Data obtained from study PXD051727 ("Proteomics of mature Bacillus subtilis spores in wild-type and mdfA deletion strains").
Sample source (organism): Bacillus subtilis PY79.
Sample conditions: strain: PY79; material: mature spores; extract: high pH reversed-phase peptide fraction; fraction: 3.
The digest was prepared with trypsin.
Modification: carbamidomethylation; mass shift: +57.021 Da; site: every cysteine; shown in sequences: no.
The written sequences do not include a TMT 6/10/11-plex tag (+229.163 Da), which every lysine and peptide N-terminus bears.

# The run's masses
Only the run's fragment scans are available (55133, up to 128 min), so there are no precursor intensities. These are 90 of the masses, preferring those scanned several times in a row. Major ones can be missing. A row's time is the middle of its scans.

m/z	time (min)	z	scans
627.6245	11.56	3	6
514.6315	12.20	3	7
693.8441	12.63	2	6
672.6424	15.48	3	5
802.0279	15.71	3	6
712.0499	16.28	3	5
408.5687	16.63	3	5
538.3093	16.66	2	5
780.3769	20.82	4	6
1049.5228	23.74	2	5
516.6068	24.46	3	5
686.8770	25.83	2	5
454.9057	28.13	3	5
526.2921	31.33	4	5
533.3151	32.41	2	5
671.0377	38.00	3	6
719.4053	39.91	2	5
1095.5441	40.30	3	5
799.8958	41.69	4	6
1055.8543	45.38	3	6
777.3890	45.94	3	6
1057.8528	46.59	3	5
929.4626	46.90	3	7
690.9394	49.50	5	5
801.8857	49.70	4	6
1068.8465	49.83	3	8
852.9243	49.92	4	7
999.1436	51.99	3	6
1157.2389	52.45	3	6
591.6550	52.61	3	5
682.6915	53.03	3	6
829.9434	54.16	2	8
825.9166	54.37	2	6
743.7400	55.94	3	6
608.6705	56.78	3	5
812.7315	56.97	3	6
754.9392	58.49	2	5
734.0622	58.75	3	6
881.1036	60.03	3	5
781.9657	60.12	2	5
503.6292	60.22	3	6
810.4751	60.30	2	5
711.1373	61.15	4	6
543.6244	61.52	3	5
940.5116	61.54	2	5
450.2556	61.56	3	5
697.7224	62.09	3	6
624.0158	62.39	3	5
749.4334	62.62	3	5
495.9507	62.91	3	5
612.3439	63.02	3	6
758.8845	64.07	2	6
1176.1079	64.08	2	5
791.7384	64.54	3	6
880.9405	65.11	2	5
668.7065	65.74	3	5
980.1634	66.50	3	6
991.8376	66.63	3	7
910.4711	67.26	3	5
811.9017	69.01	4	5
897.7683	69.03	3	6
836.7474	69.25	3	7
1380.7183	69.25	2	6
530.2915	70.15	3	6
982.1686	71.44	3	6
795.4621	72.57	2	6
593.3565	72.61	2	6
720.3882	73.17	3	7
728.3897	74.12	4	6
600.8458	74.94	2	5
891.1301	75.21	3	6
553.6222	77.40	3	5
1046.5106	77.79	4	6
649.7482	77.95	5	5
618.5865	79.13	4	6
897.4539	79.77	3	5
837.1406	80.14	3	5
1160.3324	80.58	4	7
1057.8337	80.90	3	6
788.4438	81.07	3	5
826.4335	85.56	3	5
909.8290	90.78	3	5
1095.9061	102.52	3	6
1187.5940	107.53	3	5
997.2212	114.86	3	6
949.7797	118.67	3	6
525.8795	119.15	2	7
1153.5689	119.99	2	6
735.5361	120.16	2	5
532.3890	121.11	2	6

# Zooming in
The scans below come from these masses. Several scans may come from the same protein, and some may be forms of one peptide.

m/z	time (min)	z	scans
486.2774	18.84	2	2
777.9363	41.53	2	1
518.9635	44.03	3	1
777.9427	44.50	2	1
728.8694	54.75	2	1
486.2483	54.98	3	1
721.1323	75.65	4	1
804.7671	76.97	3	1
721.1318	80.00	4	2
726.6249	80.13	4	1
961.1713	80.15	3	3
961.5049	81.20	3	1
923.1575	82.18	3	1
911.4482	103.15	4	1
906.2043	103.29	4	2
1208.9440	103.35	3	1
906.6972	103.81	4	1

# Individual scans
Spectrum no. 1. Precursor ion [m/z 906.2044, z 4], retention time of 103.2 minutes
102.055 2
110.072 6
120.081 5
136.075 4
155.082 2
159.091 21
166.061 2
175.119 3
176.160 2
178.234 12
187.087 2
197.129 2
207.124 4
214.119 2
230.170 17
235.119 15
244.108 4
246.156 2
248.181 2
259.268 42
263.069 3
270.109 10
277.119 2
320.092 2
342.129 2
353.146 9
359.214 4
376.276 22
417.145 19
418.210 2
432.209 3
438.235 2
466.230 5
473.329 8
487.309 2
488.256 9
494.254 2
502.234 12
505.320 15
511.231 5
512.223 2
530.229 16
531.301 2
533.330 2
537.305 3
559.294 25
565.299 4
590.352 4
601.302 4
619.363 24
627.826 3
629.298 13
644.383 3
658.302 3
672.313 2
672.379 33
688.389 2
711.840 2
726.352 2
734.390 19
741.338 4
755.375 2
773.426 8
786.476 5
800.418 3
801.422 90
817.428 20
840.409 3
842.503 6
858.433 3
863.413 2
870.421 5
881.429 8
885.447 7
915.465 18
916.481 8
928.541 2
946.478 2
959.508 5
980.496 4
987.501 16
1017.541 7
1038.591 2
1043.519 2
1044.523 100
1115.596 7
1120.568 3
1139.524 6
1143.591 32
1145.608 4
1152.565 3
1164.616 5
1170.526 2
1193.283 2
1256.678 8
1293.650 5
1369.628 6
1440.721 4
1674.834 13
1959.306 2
Fragment matches: 102.06: immonium E | 110.07: immonium H | 120.08: immonium F | 155.08: PG internal | 159.09: immonium W | 197.13: VP internal | 207.12: PH-CO internal | 230.17: tag ion | 235.12: PH internal | 244.11: WG internal | 263.07: DM(ox) internal | 270.11: PGD internal | 277.12: FE internal | 320.09: GDM(ox) internal | 359.21: b1 | 376.28: y1 | 417.15: PGDM(ox) internal | 432.21: y5-NH3^2 | 487.31: y2-H2O | 488.26: b2 | 505.32: y2 | 511.23: PHFE internal | 530.23: PGDM(ox)I internal | 531.30: a3 | 559.29: b3 | 619.36: y3 | 629.30: PGDM(ox)IV internal | 644.38: a4 | 658.30: PHFEF internal | 672.38: b4 | 773.43: a5 | 801.42: b5 | 863.41: y5-NH3 | 959.51: a6 | 987.50: b6 | 1044.52: b7 | 1115.60: a8 | 1143.59: b8 | 1256.68: b9
Proposed peptides: {"EEALEWGVLPGDM(ox)IVPHFEFTVM(ox)NNEK": "90%"}
Protein: Putative aminopeptidase YsdC (ysdC, P94521)

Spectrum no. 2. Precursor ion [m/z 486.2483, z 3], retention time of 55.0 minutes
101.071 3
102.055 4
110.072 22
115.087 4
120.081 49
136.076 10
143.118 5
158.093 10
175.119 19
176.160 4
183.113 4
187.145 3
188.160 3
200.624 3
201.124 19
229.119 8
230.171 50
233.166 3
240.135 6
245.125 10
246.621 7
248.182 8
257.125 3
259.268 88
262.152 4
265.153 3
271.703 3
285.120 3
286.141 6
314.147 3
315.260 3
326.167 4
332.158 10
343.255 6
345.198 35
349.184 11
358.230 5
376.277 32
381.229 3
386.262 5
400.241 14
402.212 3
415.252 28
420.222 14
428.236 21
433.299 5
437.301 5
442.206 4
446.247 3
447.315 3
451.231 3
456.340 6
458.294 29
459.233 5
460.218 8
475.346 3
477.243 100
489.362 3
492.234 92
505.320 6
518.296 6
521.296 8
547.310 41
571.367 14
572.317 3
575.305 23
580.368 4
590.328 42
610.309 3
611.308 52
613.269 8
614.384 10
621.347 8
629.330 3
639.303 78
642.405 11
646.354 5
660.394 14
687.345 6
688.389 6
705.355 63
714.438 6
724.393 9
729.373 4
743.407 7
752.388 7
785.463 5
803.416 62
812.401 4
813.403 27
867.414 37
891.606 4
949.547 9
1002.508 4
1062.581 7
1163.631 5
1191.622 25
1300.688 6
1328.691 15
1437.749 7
Fragment matches: 120.08: immonium F | 158.09: y1-NH3 | 175.12: y1 | 201.12: ID-CO internal | 229.12: ID internal | 230.17: tag ion | 245.13: y2-NH3 | 262.15: y2 | 286.14: DIG internal | 332.16: y3-NH3 | 345.20: b1 | 349.18: y3 | 402.21: y4-H2O | 420.22: y4 | 428.24: b2-CH4SO | 459.23: y5-H2O | 460.22: y5-NH3 | 477.24: y5 | 492.23: b2 | 572.32: y6-H2O | 575.31: b3-CH4SO | 590.33: y6 | 611.31: a3 | 639.30: b3 | 687.35: y7-H2O | 688.39: b4-CH4SO | 705.36: y7 | 724.39: a4 | 752.39: b4 | 803.42: b5-CH4SO | 867.41: b5
Proposed peptides: {"DM(ox)FIDIGASSR": "99%"}
Protein: Putative aminopeptidase YsdC (ysdC, P94521)

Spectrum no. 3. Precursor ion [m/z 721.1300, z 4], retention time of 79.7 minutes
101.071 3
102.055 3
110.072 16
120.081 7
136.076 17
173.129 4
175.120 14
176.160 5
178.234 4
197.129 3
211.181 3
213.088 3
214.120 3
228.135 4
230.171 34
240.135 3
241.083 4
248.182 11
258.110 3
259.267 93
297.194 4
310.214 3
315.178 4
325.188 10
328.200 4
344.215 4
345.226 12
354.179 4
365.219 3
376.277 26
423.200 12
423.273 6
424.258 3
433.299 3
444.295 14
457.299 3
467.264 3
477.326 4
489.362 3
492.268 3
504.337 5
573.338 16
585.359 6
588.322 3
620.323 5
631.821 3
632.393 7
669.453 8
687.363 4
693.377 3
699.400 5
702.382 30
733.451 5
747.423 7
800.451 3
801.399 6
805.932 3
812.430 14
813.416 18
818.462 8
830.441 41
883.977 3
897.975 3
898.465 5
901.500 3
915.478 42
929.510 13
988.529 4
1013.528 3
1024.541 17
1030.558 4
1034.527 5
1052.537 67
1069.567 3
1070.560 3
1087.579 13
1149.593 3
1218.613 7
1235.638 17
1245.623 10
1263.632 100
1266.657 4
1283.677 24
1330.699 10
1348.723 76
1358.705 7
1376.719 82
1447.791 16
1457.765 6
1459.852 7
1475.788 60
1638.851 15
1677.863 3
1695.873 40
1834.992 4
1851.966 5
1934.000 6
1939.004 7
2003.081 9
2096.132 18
Fragment matches: 101.07: immonium Q | 102.06: immonium E | 110.07: immonium H | 136.08: immonium Y | 175.12: y1 | 214.12: GVG internal | 228.14: NI internal | 230.17: tag ion | 258.11: QE internal | 325.19: PNI internal | 328.20: y3-NH3 | 344.22: b1 | 345.23: y3 | 424.26: PNIV internal | 444.30: y4 | 457.30: b2 | 573.34: y5 | 585.36: b3 | 699.40: b4 | 702.38: y6 | 800.45: b5 | 812.43: y7-H2O | 813.42: y7-NH3 | 830.44: y7 | 897.98: b14^2 | 915.48: b6 | 929.51: y8 | 1013.53: y9-NH3 | 1024.54: a7 | 1030.56: y9 | 1034.53: b7-H2O | 1052.54: b7 | 1069.57: y10-H2O | 1070.56: y10-NH3 | 1087.58: y10 | 1149.59: b8 | 1235.64: a9 | 1245.62: b9-H2O | 1263.63: b9 | 1348.72: a10 | 1358.71: b10-H2O | 1376.72: b10 | 1447.79: a11 | 1457.77: b11-H2O | 1475.79: b11 | 1638.85: b12 | 1677.86: b13-H2O | 1695.87: b13 | 1851.97: b15
Proposed peptides: {"NLQNTDHPNIVYGVGTVQEEVGLR": "99%"}
Protein: Putative aminopeptidase YsdC (ysdC, P94521)

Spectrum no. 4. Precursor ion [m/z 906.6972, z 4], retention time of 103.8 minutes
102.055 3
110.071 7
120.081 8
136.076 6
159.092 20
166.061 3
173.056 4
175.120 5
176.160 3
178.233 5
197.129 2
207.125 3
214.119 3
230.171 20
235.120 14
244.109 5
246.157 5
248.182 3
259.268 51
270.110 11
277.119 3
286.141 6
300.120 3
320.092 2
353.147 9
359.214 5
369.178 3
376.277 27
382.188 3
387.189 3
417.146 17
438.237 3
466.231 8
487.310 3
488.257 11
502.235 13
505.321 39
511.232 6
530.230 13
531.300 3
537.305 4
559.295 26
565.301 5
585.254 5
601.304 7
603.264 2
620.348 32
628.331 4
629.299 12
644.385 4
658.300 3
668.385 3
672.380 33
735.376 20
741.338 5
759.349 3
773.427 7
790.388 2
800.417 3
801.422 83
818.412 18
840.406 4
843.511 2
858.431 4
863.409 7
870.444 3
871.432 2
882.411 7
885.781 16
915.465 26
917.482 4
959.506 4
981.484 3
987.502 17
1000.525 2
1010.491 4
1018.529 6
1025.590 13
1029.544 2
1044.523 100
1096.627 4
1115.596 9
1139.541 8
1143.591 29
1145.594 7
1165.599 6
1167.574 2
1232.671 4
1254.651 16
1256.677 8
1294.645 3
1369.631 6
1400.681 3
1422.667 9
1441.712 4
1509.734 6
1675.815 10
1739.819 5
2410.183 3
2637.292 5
Fragment matches: 102.06: immonium E | 110.07: immonium H | 120.08: immonium F | 159.09: immonium W | 173.06: GD internal | 197.13: VP internal | 207.13: PH-CO internal | 230.17: tag ion | 235.12: PH internal | 244.11: WG internal | 270.11: PGD internal | 277.12: FE internal | 359.21: b1 | 376.28: y1 | 382.19: PHF internal | 487.31: y2-H2O | 488.26: b2 | 505.32: y2 | 511.23: PHFE internal | 531.30: a3 | 559.30: b3 | 644.39: a4 | 658.30: PHFEF internal | 672.38: b4 | 735.38: y10-H2O^2 | 759.35: PHFEFT internal | 773.43: a5 | 801.42: b5 | 959.51: a6 | 987.50: b6 | 1044.52: b7 | 1115.60: a8 | 1143.59: b8 | 1167.57: y18^2 | 2637.29: y21
Proposed peptides: {"EEALEWGVFPGDMIVPHFEFTVMNNEK": "90%"}
Protein: a variant or close relative of Putative aminopeptidase YsdC (ysdC, P94521)

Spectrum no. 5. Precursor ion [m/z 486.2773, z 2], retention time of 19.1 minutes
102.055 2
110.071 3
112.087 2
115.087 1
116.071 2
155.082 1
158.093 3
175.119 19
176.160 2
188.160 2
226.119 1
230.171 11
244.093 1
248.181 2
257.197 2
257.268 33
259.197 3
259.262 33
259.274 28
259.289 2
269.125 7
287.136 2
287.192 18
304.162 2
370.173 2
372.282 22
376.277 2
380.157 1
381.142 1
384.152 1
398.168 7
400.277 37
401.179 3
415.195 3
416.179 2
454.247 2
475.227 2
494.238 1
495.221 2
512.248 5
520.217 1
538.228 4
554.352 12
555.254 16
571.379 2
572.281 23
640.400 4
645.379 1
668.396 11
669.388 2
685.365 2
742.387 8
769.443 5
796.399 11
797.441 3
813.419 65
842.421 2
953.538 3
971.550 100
Fragment matches: 102.06: immonium E | 112.09: immonium R-NH3 | 158.09: y1-NH3 | 175.12: y1 | 230.17: tag ion | 259.20: a1 | 269.13: PGN internal | 287.14: y2-NH3 | 287.19: b1 | 304.16: y2 | 372.28: a2 | 398.17: PGNE internal | 400.28: b2 | 401.18: y3-NH3 | 475.23: y4 | 554.35: b4 | 555.25: y5-NH3 | 572.28: y5 | 640.40: a5 | 668.40: b5 | 685.37: y6 | 769.44: a6 | 797.44: b6 | 971.55: parent
Proposed peptides: {"GIPGNER": "99%"}
Protein: Putative aminopeptidase YsdC (ysdC, P94521)

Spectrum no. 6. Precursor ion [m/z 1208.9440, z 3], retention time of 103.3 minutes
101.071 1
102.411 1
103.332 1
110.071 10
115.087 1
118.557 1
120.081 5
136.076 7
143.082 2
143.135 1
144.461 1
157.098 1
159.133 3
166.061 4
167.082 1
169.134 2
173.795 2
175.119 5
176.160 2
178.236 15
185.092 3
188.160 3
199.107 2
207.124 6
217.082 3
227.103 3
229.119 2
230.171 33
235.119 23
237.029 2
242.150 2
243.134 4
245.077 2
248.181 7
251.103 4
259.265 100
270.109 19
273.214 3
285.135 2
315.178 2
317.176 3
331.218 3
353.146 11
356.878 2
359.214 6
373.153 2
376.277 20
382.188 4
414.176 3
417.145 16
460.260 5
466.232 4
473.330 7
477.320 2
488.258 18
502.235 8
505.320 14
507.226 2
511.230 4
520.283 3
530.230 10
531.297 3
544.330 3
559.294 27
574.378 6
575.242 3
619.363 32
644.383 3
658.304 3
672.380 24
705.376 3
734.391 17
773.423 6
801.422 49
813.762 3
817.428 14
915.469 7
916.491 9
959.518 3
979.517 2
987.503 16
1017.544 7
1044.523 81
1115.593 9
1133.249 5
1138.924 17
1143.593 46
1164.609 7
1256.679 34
Against scan 4, the neutral mass is about 1.05 Da heavier. Shared peaks include scan 4's b3, b4, b5, b6, b7, b8, y1 and y2.
Fragment matches: 110.07: immonium H | 120.08: immonium F | 157.10: GV internal | 207.12: PH-CO internal | 230.17: tag ion | 235.12: PH internal | 243.13: LE internal | 270.11: PGD internal | 285.14: HF internal | 331.22: a1 | 359.21: b1 | 373.15: EWG internal | 376.28: y1 | 382.19: PHF internal | 414.18: HFE internal | 460.26: a2 | 488.26: b2 | 505.32: y2 | 511.23: PHFE internal | 531.30: a3 | 559.29: b3 | 619.36: y3 | 644.38: a4 | 658.30: PHFEF internal | 672.38: b4 | 734.39: y4 | 773.42: a5 | 801.42: b5 | 987.50: b6 | 1044.52: b7 | 1115.59: a8 | 1143.59: b8
Proposed peptides: {"EEALEWGVFPGDMIVPHFEFTVMN(deam)NEK": "70%", "EEALEWGVFPGDMIVPHFEFTVMNNEK as its M+1 isotope": "20%"}
Deamidation and a 13C precursor both add about 1 Da.
Protein: a variant or close relative of Putative aminopeptidase YsdC (ysdC, P94521)

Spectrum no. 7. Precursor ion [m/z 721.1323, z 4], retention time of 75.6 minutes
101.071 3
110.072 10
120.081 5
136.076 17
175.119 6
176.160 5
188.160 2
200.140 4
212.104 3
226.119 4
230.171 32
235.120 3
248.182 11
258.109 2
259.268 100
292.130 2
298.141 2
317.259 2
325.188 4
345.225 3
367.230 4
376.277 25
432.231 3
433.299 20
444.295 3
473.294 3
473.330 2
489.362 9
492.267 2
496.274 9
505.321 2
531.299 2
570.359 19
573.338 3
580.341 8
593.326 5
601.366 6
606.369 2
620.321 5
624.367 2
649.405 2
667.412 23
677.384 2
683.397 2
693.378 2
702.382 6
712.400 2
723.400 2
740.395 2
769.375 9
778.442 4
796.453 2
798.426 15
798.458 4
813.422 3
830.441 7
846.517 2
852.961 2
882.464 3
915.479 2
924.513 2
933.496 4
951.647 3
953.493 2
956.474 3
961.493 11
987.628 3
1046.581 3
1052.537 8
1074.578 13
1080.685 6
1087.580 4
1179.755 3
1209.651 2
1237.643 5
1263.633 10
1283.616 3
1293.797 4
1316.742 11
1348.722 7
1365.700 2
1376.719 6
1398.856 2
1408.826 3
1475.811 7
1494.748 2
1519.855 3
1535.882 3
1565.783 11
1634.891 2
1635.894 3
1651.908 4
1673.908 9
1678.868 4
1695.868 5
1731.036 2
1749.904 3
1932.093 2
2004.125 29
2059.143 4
The same precursor as scan 3, but 4 min earlier. Shared peaks include scan 3's b13, y1, y3, y4, y5, y6, y7 and y10.
Fragment matches: 101.07: immonium Q | 110.07: immonium H | 136.08: immonium Y | 175.12: y1 | 230.17: tag ion | 345.23: y3 | 444.30: y4 | 573.34: y5 | 702.38: y6 | 830.44: y7 | 915.48: b6 | 1052.54: b7 | 1087.58: y10 | 1263.63: b9 | 1348.72: a10 | 1376.72: b10 | 1695.87: b13
Proposed peptides: {"NLQNTDHPNIVYGVGTVQEEVGLR": "90%"}
Protein: Putative aminopeptidase YsdC (ysdC, P94521)

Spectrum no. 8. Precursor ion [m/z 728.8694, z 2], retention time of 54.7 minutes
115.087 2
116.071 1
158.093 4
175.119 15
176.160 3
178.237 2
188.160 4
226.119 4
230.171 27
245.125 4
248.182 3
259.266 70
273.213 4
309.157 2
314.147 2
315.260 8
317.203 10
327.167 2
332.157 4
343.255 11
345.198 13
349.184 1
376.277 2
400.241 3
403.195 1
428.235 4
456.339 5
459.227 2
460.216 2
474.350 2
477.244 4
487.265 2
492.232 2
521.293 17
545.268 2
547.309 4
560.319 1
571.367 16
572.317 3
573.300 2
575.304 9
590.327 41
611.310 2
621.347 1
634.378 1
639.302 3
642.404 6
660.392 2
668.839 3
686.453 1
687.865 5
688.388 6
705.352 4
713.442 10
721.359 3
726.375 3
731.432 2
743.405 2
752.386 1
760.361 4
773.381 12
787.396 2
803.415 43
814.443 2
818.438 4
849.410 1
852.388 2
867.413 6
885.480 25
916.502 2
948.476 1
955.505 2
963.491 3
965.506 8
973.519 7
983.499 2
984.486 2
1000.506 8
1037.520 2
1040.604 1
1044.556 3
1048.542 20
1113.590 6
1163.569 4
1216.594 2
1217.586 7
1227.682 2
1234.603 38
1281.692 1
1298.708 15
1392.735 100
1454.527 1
Same neutral mass as scan 2, in a different charge state and at about the same time. The peaks in common include scan 2's b3, b4, b5, y1, y3, y5, y6 and y7.
Fragment matches: 158.09: y1-NH3 | 175.12: y1 | 230.17: tag ion | 245.13: y2-NH3 | 317.20: a1 | 332.16: y3-NH3 | 345.20: b1 | 349.18: y3 | 403.20: y4-NH3 | 428.24: b2-CH4SO | 459.23: y5-H2O | 460.22: y5-NH3 | 477.24: y5 | 492.23: b2 | 572.32: y6-H2O | 573.30: y6-NH3 | 575.30: b3-CH4SO | 590.33: y6 | 611.31: a3 | 639.30: b3 | 688.39: b4-CH4SO | 705.35: y7 | 752.39: b4 | 803.42: b5-CH4SO | 818.44: y8 | 849.41: b5-H2O | 867.41: b5 | 916.50: b6-CH4SO | 948.48: y9-NH3 | 965.51: y9 | 973.52: b7-CH4SO | 1037.52: b7 | 1044.56: b8-CH4SO | 1048.54: y10-CH4SO
Proposed peptides: {"DM(ox)FIDIGASSR": "99%"}
Protein: Putative aminopeptidase YsdC (ysdC, P94521)
Likely interfering peptide: ILDAAPQTLER (2+, m/z 728.42): 456.34: b2 | 571.37: b3 | 642.40: b4 | 713.44: b5 | 743.41: y6 | 814.44: y7 | 885.48: y8 | 1000.51: y9 | 1113.59: y10

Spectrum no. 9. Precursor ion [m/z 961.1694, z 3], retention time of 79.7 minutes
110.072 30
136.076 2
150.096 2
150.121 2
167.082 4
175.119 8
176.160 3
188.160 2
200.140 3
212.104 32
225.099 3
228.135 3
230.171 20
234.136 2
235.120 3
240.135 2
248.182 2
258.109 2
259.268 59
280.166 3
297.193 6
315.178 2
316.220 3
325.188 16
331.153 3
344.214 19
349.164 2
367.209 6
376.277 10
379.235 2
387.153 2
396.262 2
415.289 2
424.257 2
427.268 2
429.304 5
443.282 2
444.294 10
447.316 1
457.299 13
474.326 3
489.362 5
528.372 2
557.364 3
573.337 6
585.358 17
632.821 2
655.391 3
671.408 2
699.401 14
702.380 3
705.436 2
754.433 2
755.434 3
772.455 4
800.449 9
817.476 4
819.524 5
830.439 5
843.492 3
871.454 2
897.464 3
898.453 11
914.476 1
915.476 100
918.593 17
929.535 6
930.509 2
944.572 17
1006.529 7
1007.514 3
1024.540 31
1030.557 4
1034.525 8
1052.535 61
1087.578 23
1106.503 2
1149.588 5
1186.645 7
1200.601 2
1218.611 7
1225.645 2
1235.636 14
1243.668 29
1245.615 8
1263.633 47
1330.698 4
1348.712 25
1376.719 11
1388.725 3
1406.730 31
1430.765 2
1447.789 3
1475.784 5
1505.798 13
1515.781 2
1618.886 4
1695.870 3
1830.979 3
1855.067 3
Same neutral mass as scan 3, in a different charge state and at about the same time. Shared peaks include that scan's b13, y1, y4, y5, y6, y7, y9 and y10.
Fragment matches: 110.07: immonium H | 136.08: immonium Y | 175.12: y1 | 200.14: NI-CO internal | 212.10: PN internal | 228.14: NI internal | 230.17: tag ion | 235.12: HP internal | 258.11: QE internal | 316.22: a1 | 325.19: PNI internal | 344.21: b1 | 349.16: HPN internal | 387.15: QEE internal | 424.26: PNIV internal | 427.27: y4-NH3 | 429.30: a2 | 444.29: y4 | 457.30: b2 | 557.36: a3 | 573.34: y5 | 585.36: b3 | 671.41: a4 | 699.40: b4 | 702.38: y6 | 772.46: a5 | 800.45: b5 | 830.44: y7 | 897.46: b6-H2O | 898.45: b6-NH3 | 915.48: b6 | 1024.54: a7 | 1030.56: y9 | 1034.53: b7-H2O | 1052.54: b7 | 1087.58: y10 | 1149.59: b8 | 1186.65: y11 | 1235.64: a9 | 1243.67: y12 | 1245.62: b9-H2O | 1263.63: b9 | 1376.72: b10 | 1388.73: y13-H2O | 1406.73: y13 | 1447.79: a11 | 1475.78: b11 | 1505.80: y14 | 1618.89: y15 | 1695.87: b13
Proposed peptides: {"NLQNTDHPNIVYGVGTVQEEVGLR": "99%"}
Protein: Putative aminopeptidase YsdC (ysdC, P94521)

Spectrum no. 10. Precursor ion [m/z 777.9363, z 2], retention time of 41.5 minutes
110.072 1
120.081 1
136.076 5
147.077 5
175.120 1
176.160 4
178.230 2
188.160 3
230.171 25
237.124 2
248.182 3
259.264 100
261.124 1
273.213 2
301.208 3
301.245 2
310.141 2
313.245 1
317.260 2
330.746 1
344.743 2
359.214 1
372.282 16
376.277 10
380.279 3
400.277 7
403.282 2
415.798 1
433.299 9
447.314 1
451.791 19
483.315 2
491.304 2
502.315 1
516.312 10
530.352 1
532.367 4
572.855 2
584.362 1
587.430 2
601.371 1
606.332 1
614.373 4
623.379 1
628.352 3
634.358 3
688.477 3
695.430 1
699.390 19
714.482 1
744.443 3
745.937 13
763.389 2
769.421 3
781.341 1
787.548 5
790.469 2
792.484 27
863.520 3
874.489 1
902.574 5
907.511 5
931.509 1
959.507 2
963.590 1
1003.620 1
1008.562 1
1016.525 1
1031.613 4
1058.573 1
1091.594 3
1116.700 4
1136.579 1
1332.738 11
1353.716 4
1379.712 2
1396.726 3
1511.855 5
Fragment matches: 136.08: immonium Y | 147.08: y1 | 230.17: tag ion | 310.14: y2 | 451.79: b4^2 | 516.31: b5^2 | 572.86: b6^2 | 587.43: b1 | 614.37: b7-H2O^2 | 623.38: b7^2 | 688.48: b2 | 787.55: b3 | 902.57: b4 | 1003.62: a5 | 1031.61: b5
Proposed peptides: {"KTVDEITYQ": "90%"}
Protein: Putative aminopeptidase YsdC (ysdC, P94521)

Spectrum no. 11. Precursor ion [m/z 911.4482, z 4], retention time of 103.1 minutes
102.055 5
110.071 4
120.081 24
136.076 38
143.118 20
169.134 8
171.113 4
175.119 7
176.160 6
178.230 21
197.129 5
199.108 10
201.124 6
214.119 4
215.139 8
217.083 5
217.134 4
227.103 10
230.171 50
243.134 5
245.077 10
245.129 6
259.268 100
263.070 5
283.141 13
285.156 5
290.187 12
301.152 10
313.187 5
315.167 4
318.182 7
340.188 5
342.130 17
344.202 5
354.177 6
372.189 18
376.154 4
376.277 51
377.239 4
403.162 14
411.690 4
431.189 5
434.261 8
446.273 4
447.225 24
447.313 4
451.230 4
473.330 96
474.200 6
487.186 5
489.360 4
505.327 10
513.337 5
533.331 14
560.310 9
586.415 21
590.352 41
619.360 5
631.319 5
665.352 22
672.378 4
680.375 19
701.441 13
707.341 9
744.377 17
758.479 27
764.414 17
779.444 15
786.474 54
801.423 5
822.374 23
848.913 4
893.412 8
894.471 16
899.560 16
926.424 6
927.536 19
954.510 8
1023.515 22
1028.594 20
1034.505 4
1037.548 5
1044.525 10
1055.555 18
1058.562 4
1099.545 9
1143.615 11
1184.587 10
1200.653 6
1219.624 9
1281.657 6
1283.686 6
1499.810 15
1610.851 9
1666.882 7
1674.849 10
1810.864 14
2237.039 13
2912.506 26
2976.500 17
Fragment matches: 102.06: immonium E | 110.07: immonium H | 120.08: immonium F | 230.17: tag ion | 376.28: y1 | 505.33: y2 | 619.36: y3 | 672.38: b4 | 801.42: b5 | 1044.53: b7
Proposed peptides: {"EEALEWGVFPGDMIVPHFEFTVM(ox)NNEK as its M+3 isotope": "25%", "EEALEWGVFPGDM(ox)IVPHFEFTVMN(deam)NEK as its M+2 isotope": "20%", "EEALEWGVFPGDM(ox)IVPHFEFTVMNNEK as its M+3 isotope": "10%"}
Protein: a variant or close relative of Putative aminopeptidase YsdC (ysdC, P94521), if the peptide is right

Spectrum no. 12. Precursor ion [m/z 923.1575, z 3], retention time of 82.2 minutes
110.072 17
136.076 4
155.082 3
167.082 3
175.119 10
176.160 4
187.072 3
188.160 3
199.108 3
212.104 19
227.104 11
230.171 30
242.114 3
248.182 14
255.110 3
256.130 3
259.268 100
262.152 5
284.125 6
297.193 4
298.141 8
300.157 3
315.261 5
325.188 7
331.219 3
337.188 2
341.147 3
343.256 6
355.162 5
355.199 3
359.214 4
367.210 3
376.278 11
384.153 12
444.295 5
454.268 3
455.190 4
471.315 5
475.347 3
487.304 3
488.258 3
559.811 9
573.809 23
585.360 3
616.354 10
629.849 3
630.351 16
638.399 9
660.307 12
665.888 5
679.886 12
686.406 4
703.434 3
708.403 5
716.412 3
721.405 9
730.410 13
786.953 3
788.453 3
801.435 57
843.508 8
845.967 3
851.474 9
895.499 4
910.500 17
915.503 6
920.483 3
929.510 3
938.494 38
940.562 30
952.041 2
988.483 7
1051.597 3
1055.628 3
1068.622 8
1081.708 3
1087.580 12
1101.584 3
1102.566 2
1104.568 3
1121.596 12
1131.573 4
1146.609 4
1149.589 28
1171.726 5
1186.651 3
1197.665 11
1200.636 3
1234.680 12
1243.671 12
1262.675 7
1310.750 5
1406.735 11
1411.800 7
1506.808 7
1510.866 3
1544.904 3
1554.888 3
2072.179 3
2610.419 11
Relative to scan 9, this peptide measures about 114.04 Da lighter. Shared peaks include scan 9's y1, y4, y10, y11, y12 and y13. Shifted by that mass: scan 9's b2 to 343.26 (b1 here), b3 to 471.32 (b2 here), b4 to 585.36 (b3 here), b5 to 686.41 (b4 here), b6 to 801.44 (b5 here).
Fragment matches: 110.07: immonium H | 136.08: immonium Y | 175.12: y1 | 230.17: tag ion | 315.26: a1 | 325.19: PNI internal | 343.26: b1 | 444.30: y4 | 471.32: b2 | 585.36: b3 | 686.41: b4 | 801.44: b5 | 910.50: a6 | 915.50: y17^2 | 920.48: b6-H2O | 929.51: y8 | 938.49: b6 | 1087.58: y10 | 1121.60: a8 | 1131.57: b8-H2O | 1149.59: b8 | 1186.65: y11 | 1234.68: a9 | 1243.67: y12 | 1262.68: b9 | 1406.74: y13 | 1506.81: b11-H2O
Proposed peptides: {"LQNTDHPNIVYGVGTVQEEVGLR": "99%"}
Protein: Putative aminopeptidase YsdC (ysdC, P94521)

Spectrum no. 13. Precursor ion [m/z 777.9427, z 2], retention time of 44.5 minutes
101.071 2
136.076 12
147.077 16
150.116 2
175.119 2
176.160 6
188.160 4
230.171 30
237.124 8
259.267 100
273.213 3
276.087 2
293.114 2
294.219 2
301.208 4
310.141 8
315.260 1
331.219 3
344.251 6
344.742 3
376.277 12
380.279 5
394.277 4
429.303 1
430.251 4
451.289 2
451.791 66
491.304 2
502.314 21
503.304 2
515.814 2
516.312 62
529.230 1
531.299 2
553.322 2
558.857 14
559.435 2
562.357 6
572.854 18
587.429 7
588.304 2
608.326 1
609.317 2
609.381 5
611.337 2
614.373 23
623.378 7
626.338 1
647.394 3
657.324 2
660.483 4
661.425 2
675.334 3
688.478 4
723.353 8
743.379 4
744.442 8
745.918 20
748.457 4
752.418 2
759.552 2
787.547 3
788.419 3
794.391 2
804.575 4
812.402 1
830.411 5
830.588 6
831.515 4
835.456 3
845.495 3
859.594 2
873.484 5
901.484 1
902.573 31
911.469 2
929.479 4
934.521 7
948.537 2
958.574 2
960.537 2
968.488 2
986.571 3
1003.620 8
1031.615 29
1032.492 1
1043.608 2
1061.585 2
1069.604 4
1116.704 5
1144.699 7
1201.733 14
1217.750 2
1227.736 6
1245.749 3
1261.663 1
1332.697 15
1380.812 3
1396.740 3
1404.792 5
The same precursor as scan 10, but 3 min later. Shared peaks include that scan's b4, b4^2, b5, b5^2, b6^2, b7^2, y1 and y2.
Fragment matches: 101.07: immonium Q | 136.08: immonium Y | 147.08: y1 | 230.17: tag ion | 293.11: y2-NH3 | 310.14: y2 | 451.79: b4^2 | 516.31: b5^2 | 559.44: a1 | 572.85: b6^2 | 587.43: b1 | 614.37: b7-H2O^2 | 623.38: b7^2 | 660.48: a2 | 688.48: b2 | 759.55: a3 | 787.55: b3 | 902.57: b4 | 1003.62: a5 | 1031.62: b5 | 1116.70: a6 | 1144.70: b6 | 1217.75: a7 | 1227.74: b7-H2O | 1245.75: b7
Proposed peptides: {"KTVDEITYQ": "99%"}
Protein: Putative aminopeptidase YsdC (ysdC, P94521)

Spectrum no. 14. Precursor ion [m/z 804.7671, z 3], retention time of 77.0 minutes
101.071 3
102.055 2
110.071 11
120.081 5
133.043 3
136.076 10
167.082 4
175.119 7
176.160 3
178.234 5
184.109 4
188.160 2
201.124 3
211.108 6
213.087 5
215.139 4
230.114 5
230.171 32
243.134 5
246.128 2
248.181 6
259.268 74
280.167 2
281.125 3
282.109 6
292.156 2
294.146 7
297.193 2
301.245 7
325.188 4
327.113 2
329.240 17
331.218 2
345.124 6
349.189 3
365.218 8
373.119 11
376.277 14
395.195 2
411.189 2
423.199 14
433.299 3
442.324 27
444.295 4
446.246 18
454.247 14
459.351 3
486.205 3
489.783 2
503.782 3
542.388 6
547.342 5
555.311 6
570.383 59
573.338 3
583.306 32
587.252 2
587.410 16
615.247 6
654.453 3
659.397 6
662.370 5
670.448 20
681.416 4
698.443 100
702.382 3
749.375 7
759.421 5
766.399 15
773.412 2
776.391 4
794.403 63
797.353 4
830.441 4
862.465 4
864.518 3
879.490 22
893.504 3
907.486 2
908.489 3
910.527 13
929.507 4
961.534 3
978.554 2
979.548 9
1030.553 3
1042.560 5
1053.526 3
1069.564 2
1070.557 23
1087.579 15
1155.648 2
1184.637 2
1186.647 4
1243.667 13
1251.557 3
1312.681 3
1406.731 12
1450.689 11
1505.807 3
Against scan 12, this peptide measures about 355.17 Da lighter. Recurring here: scan 12's y1, y4, y8, y10, y11, y12 and y13. Moved by the same mass: that scan's b8 to 794.40 (b5 here), b9 to 907.49 (b6 here).
Fragment matches: 101.07: immonium Q | 102.06: immonium E | 110.07: immonium H | 136.08: immonium Y | 175.12: y1 | 230.17: tag ion | 292.16: b3^2 | 325.19: PNI internal | 331.22: b1 | 444.30: y4 | 446.25: b2 | 454.25: b6^2 | 503.78: b7^2 | 555.31: a3 | 573.34: y5 | 583.31: b3 | 702.38: y6 | 776.39: b5-H2O | 794.40: b5 | 830.44: y7 | 879.49: a6 | 907.49: b6 | 929.51: y8 | 1030.55: y9 | 1069.56: y10-H2O | 1070.56: y10-NH3 | 1087.58: y10 | 1186.65: y11 | 1243.67: y12 | 1406.73: y13 | 1505.81: y14
Proposed peptides: {"TDHPNIVYGVGTVQEEVGLR": "99%"}
Protein: Putative aminopeptidase YsdC (ysdC, P94521)

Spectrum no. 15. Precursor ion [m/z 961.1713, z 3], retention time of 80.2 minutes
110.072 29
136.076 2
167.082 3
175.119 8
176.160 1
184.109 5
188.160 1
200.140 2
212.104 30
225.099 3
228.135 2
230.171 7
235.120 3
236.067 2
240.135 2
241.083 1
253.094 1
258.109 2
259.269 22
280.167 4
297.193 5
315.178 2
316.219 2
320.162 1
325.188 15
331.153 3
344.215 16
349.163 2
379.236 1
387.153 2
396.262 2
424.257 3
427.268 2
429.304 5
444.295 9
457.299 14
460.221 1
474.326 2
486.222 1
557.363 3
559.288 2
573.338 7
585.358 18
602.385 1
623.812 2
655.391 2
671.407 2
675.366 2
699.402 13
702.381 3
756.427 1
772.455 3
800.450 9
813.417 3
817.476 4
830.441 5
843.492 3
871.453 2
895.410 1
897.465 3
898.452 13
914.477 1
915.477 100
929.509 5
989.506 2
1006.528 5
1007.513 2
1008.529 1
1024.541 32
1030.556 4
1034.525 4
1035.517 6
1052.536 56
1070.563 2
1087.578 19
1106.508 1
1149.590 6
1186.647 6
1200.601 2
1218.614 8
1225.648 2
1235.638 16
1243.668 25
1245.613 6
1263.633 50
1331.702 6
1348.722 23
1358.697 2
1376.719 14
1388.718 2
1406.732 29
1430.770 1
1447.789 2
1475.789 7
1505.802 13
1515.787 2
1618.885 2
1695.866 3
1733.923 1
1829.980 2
Same neutral mass as scan 3, at another charge and at about the same time. The peaks in common include scan 3's y1, y4, y5, y6, y7, y8, y9 and y10.
Fragment matches: 110.07: immonium H | 136.08: immonium Y | 175.12: y1 | 184.11: PN-CO internal | 200.14: NI-CO internal | 212.10: PN internal | 225.10: DH-CO internal | 228.14: NI internal | 230.17: tag ion | 235.12: HP internal | 253.09: DH internal | 258.11: QE internal | 316.22: a1 | 320.16: VYG internal | 325.19: PNI internal | 344.22: b1 | 349.16: HPN internal | 387.15: QEE internal | 424.26: PNIV internal | 427.27: y4-NH3 | 429.30: a2 | 444.30: y4 | 457.30: b2 | 486.22: VQEE internal | 557.36: a3 | 573.34: y5 | 585.36: b3 | 623.81: b9-NH3^2 | 671.41: a4 | 699.40: b4 | 702.38: y6 | 772.46: a5 | 800.45: b5 | 813.42: y7-NH3 | 830.44: y7 | 897.47: b6-H2O | 898.45: b6-NH3 | 915.48: b6 | 929.51: y8 | 1024.54: a7 | 1030.56: y9 | 1034.53: b7-H2O | 1035.52: b7-NH3 | 1052.54: b7 | 1087.58: y10 | 1149.59: b8 | 1186.65: y11 | 1225.65: y12-H2O | 1235.64: a9 | 1243.67: y12 | 1245.61: b9-H2O | 1263.63: b9 | 1348.72: a10 | 1358.70: b10-H2O | 1376.72: b10 | 1388.72: y13-H2O | 1406.73: y13 | 1447.79: a11 | 1475.79: b11 | 1505.80: y14 | 1618.89: y15 | 1695.87: b13 | 1829.98: y17
Proposed peptides: {"NLQNTDHPNIVYGVGTVQEEVGLR": "99%"}
Protein: Putative aminopeptidase YsdC (ysdC, P94521)

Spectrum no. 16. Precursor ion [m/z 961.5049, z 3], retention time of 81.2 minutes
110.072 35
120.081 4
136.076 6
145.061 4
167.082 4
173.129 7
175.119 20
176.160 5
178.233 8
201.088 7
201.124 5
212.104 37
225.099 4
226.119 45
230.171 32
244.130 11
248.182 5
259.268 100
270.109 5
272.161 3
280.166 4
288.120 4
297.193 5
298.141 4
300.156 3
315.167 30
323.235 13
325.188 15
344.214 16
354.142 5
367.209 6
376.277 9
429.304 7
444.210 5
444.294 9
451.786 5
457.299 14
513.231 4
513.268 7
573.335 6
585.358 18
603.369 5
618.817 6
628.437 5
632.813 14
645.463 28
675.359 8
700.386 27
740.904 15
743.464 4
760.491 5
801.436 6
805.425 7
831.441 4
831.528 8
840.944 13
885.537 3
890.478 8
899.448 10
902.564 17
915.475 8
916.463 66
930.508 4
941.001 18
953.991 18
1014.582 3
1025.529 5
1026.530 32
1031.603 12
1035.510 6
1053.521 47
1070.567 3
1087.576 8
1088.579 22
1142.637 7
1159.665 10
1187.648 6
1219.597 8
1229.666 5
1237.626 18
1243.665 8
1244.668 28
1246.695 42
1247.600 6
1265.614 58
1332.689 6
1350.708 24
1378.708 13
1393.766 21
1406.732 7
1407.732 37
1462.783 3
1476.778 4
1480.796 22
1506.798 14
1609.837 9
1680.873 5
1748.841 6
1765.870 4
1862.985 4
Against scan 7, this peptide measures about 0.99 Da heavier. Recurring here: scan 7's y1, y4, y5 and y10. Moved by the same mass: scan 7's b6 to 916.46, b7 to 1053.52.
Fragment matches: 110.07: immonium H | 136.08: immonium Y | 175.12: y1 | 230.17: tag ion | 315.17: GVGT internal | 325.19: PNI internal | 344.21: b1 | 354.14: TDH internal | 429.30: a2 | 444.29: y4 | 457.30: b2 | 573.34: y5 | 585.36: b3 | 632.81: b9^2 | 700.39: b4 | 801.44: b5 | 916.46: b6 | 1025.53: a7 | 1035.51: b7-H2O | 1053.52: b7 | 1087.58: y10 | 1243.67: y12 | 1247.60: b9-NH3 | 1406.73: y13 | 1476.78: b11
Proposed peptides: {"NLQN(deam)TDHPNIVYGVGTVQEEVGLR": "99%"}
Protein: Putative aminopeptidase YsdC (ysdC, P94521)

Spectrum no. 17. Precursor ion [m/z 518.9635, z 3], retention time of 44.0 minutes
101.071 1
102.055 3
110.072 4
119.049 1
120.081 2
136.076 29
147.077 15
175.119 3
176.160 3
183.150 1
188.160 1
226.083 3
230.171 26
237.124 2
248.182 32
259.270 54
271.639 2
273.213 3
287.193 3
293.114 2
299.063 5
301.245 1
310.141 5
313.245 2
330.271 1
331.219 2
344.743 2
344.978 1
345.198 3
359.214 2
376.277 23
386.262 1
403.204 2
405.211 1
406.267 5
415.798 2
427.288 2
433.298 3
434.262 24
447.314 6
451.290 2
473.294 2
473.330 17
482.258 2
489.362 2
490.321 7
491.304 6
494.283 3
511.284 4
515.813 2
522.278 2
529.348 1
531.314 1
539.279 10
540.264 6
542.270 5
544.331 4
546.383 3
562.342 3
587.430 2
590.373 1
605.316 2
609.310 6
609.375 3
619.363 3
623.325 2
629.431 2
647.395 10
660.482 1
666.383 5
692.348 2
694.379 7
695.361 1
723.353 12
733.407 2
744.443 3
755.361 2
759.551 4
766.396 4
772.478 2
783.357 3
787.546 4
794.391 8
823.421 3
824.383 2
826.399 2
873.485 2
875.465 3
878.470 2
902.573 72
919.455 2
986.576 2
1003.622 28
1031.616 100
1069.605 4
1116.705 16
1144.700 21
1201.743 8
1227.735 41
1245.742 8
The same neutral mass as scan 13, at another charge and at about the same time. Recurring here: that scan's b1, b3, b4, b5, b6, b7, y1 and y2.
Fragment matches: 101.07: immonium Q | 102.06: immonium E | 136.08: immonium Y | 147.08: y1 | 230.17: tag ion | 293.11: y2-NH3 | 310.14: y2 | 344.74: b2^2 | 587.43: b1 | 660.48: a2 | 759.55: a3 | 787.55: b3 | 902.57: b4 | 1003.62: a5 | 1031.62: b5 | 1116.71: a6 | 1144.70: b6 | 1227.74: b7-H2O | 1245.74: b7
Proposed peptides: {"KTVDEITYQ": "99%"}
Protein: Putative aminopeptidase YsdC (ysdC, P94521)

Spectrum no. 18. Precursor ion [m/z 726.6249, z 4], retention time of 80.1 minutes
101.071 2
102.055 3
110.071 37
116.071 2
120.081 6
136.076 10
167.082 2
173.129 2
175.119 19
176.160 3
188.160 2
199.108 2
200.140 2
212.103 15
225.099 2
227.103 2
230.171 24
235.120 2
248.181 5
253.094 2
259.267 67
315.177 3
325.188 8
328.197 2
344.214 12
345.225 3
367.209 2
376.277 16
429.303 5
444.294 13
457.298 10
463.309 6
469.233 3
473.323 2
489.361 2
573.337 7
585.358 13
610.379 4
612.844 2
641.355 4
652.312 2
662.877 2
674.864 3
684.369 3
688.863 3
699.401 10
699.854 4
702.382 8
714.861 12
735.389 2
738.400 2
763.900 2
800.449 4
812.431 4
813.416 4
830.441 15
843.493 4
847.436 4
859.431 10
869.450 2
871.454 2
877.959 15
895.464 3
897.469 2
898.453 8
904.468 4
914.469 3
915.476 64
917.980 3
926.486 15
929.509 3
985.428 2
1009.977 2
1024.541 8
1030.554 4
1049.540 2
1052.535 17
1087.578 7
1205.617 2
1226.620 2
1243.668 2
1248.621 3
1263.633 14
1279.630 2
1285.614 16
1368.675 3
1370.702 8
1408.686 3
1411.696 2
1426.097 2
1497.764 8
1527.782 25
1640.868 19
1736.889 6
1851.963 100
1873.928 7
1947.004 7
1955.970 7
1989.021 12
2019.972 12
Fragment matches: none
Proposed peptides: no confident match

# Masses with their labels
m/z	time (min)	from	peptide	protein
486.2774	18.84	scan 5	GIPGNER	ysdC
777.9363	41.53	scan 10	KTVDEITYQ	ysdC
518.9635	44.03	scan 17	KTVDEITYQ	ysdC
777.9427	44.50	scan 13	KTVDEITYQ	ysdC
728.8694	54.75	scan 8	DM(ox)FIDIGASSR	ysdC
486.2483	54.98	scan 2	DM(ox)FIDIGASSR	ysdC
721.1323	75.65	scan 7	NLQNTDHPNIVYGVGTVQEEVGLR	ysdC
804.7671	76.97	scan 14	TDHPNIVYGVGTVQEEVGLR	ysdC
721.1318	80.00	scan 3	NLQNTDHPNIVYGVGTVQEEVGLR	ysdC
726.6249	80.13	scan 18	unassigned	-
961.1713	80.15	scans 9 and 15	NLQNTDHPNIVYGVGTVQEEVGLR	ysdC
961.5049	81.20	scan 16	NLQN(deam)TDHPNIVYGVGTVQEEVGLR	ysdC
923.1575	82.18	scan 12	LQNTDHPNIVYGVGTVQEEVGLR	ysdC
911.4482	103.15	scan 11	EEALEWGVFPGDMIVPHFEFTVM(ox)NNEK as its M+3 isotope (only a guess)	a variant or close relative of ysdC, if the peptide is right
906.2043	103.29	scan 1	EEALEWGVLPGDM(ox)IVPHFEFTVM(ox)NNEK	ysdC
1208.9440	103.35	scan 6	EEALEWGVFPGDMIVPHFEFTVMN(deam)NEK (uncertain)	a variant or close relative of ysdC
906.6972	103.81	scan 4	EEALEWGVFPGDMIVPHFEFTVMNNEK	a variant or close relative of ysdC

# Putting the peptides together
- Scans 1, 2, 3, 4, 5, 6, 7, 8, 9, 10, 12, 13, 14, 15, 16 and 17: 8 peptides of Putative aminopeptidase YsdC (ysdC, P94521) or of its close relatives. Scan 11 may belong here too.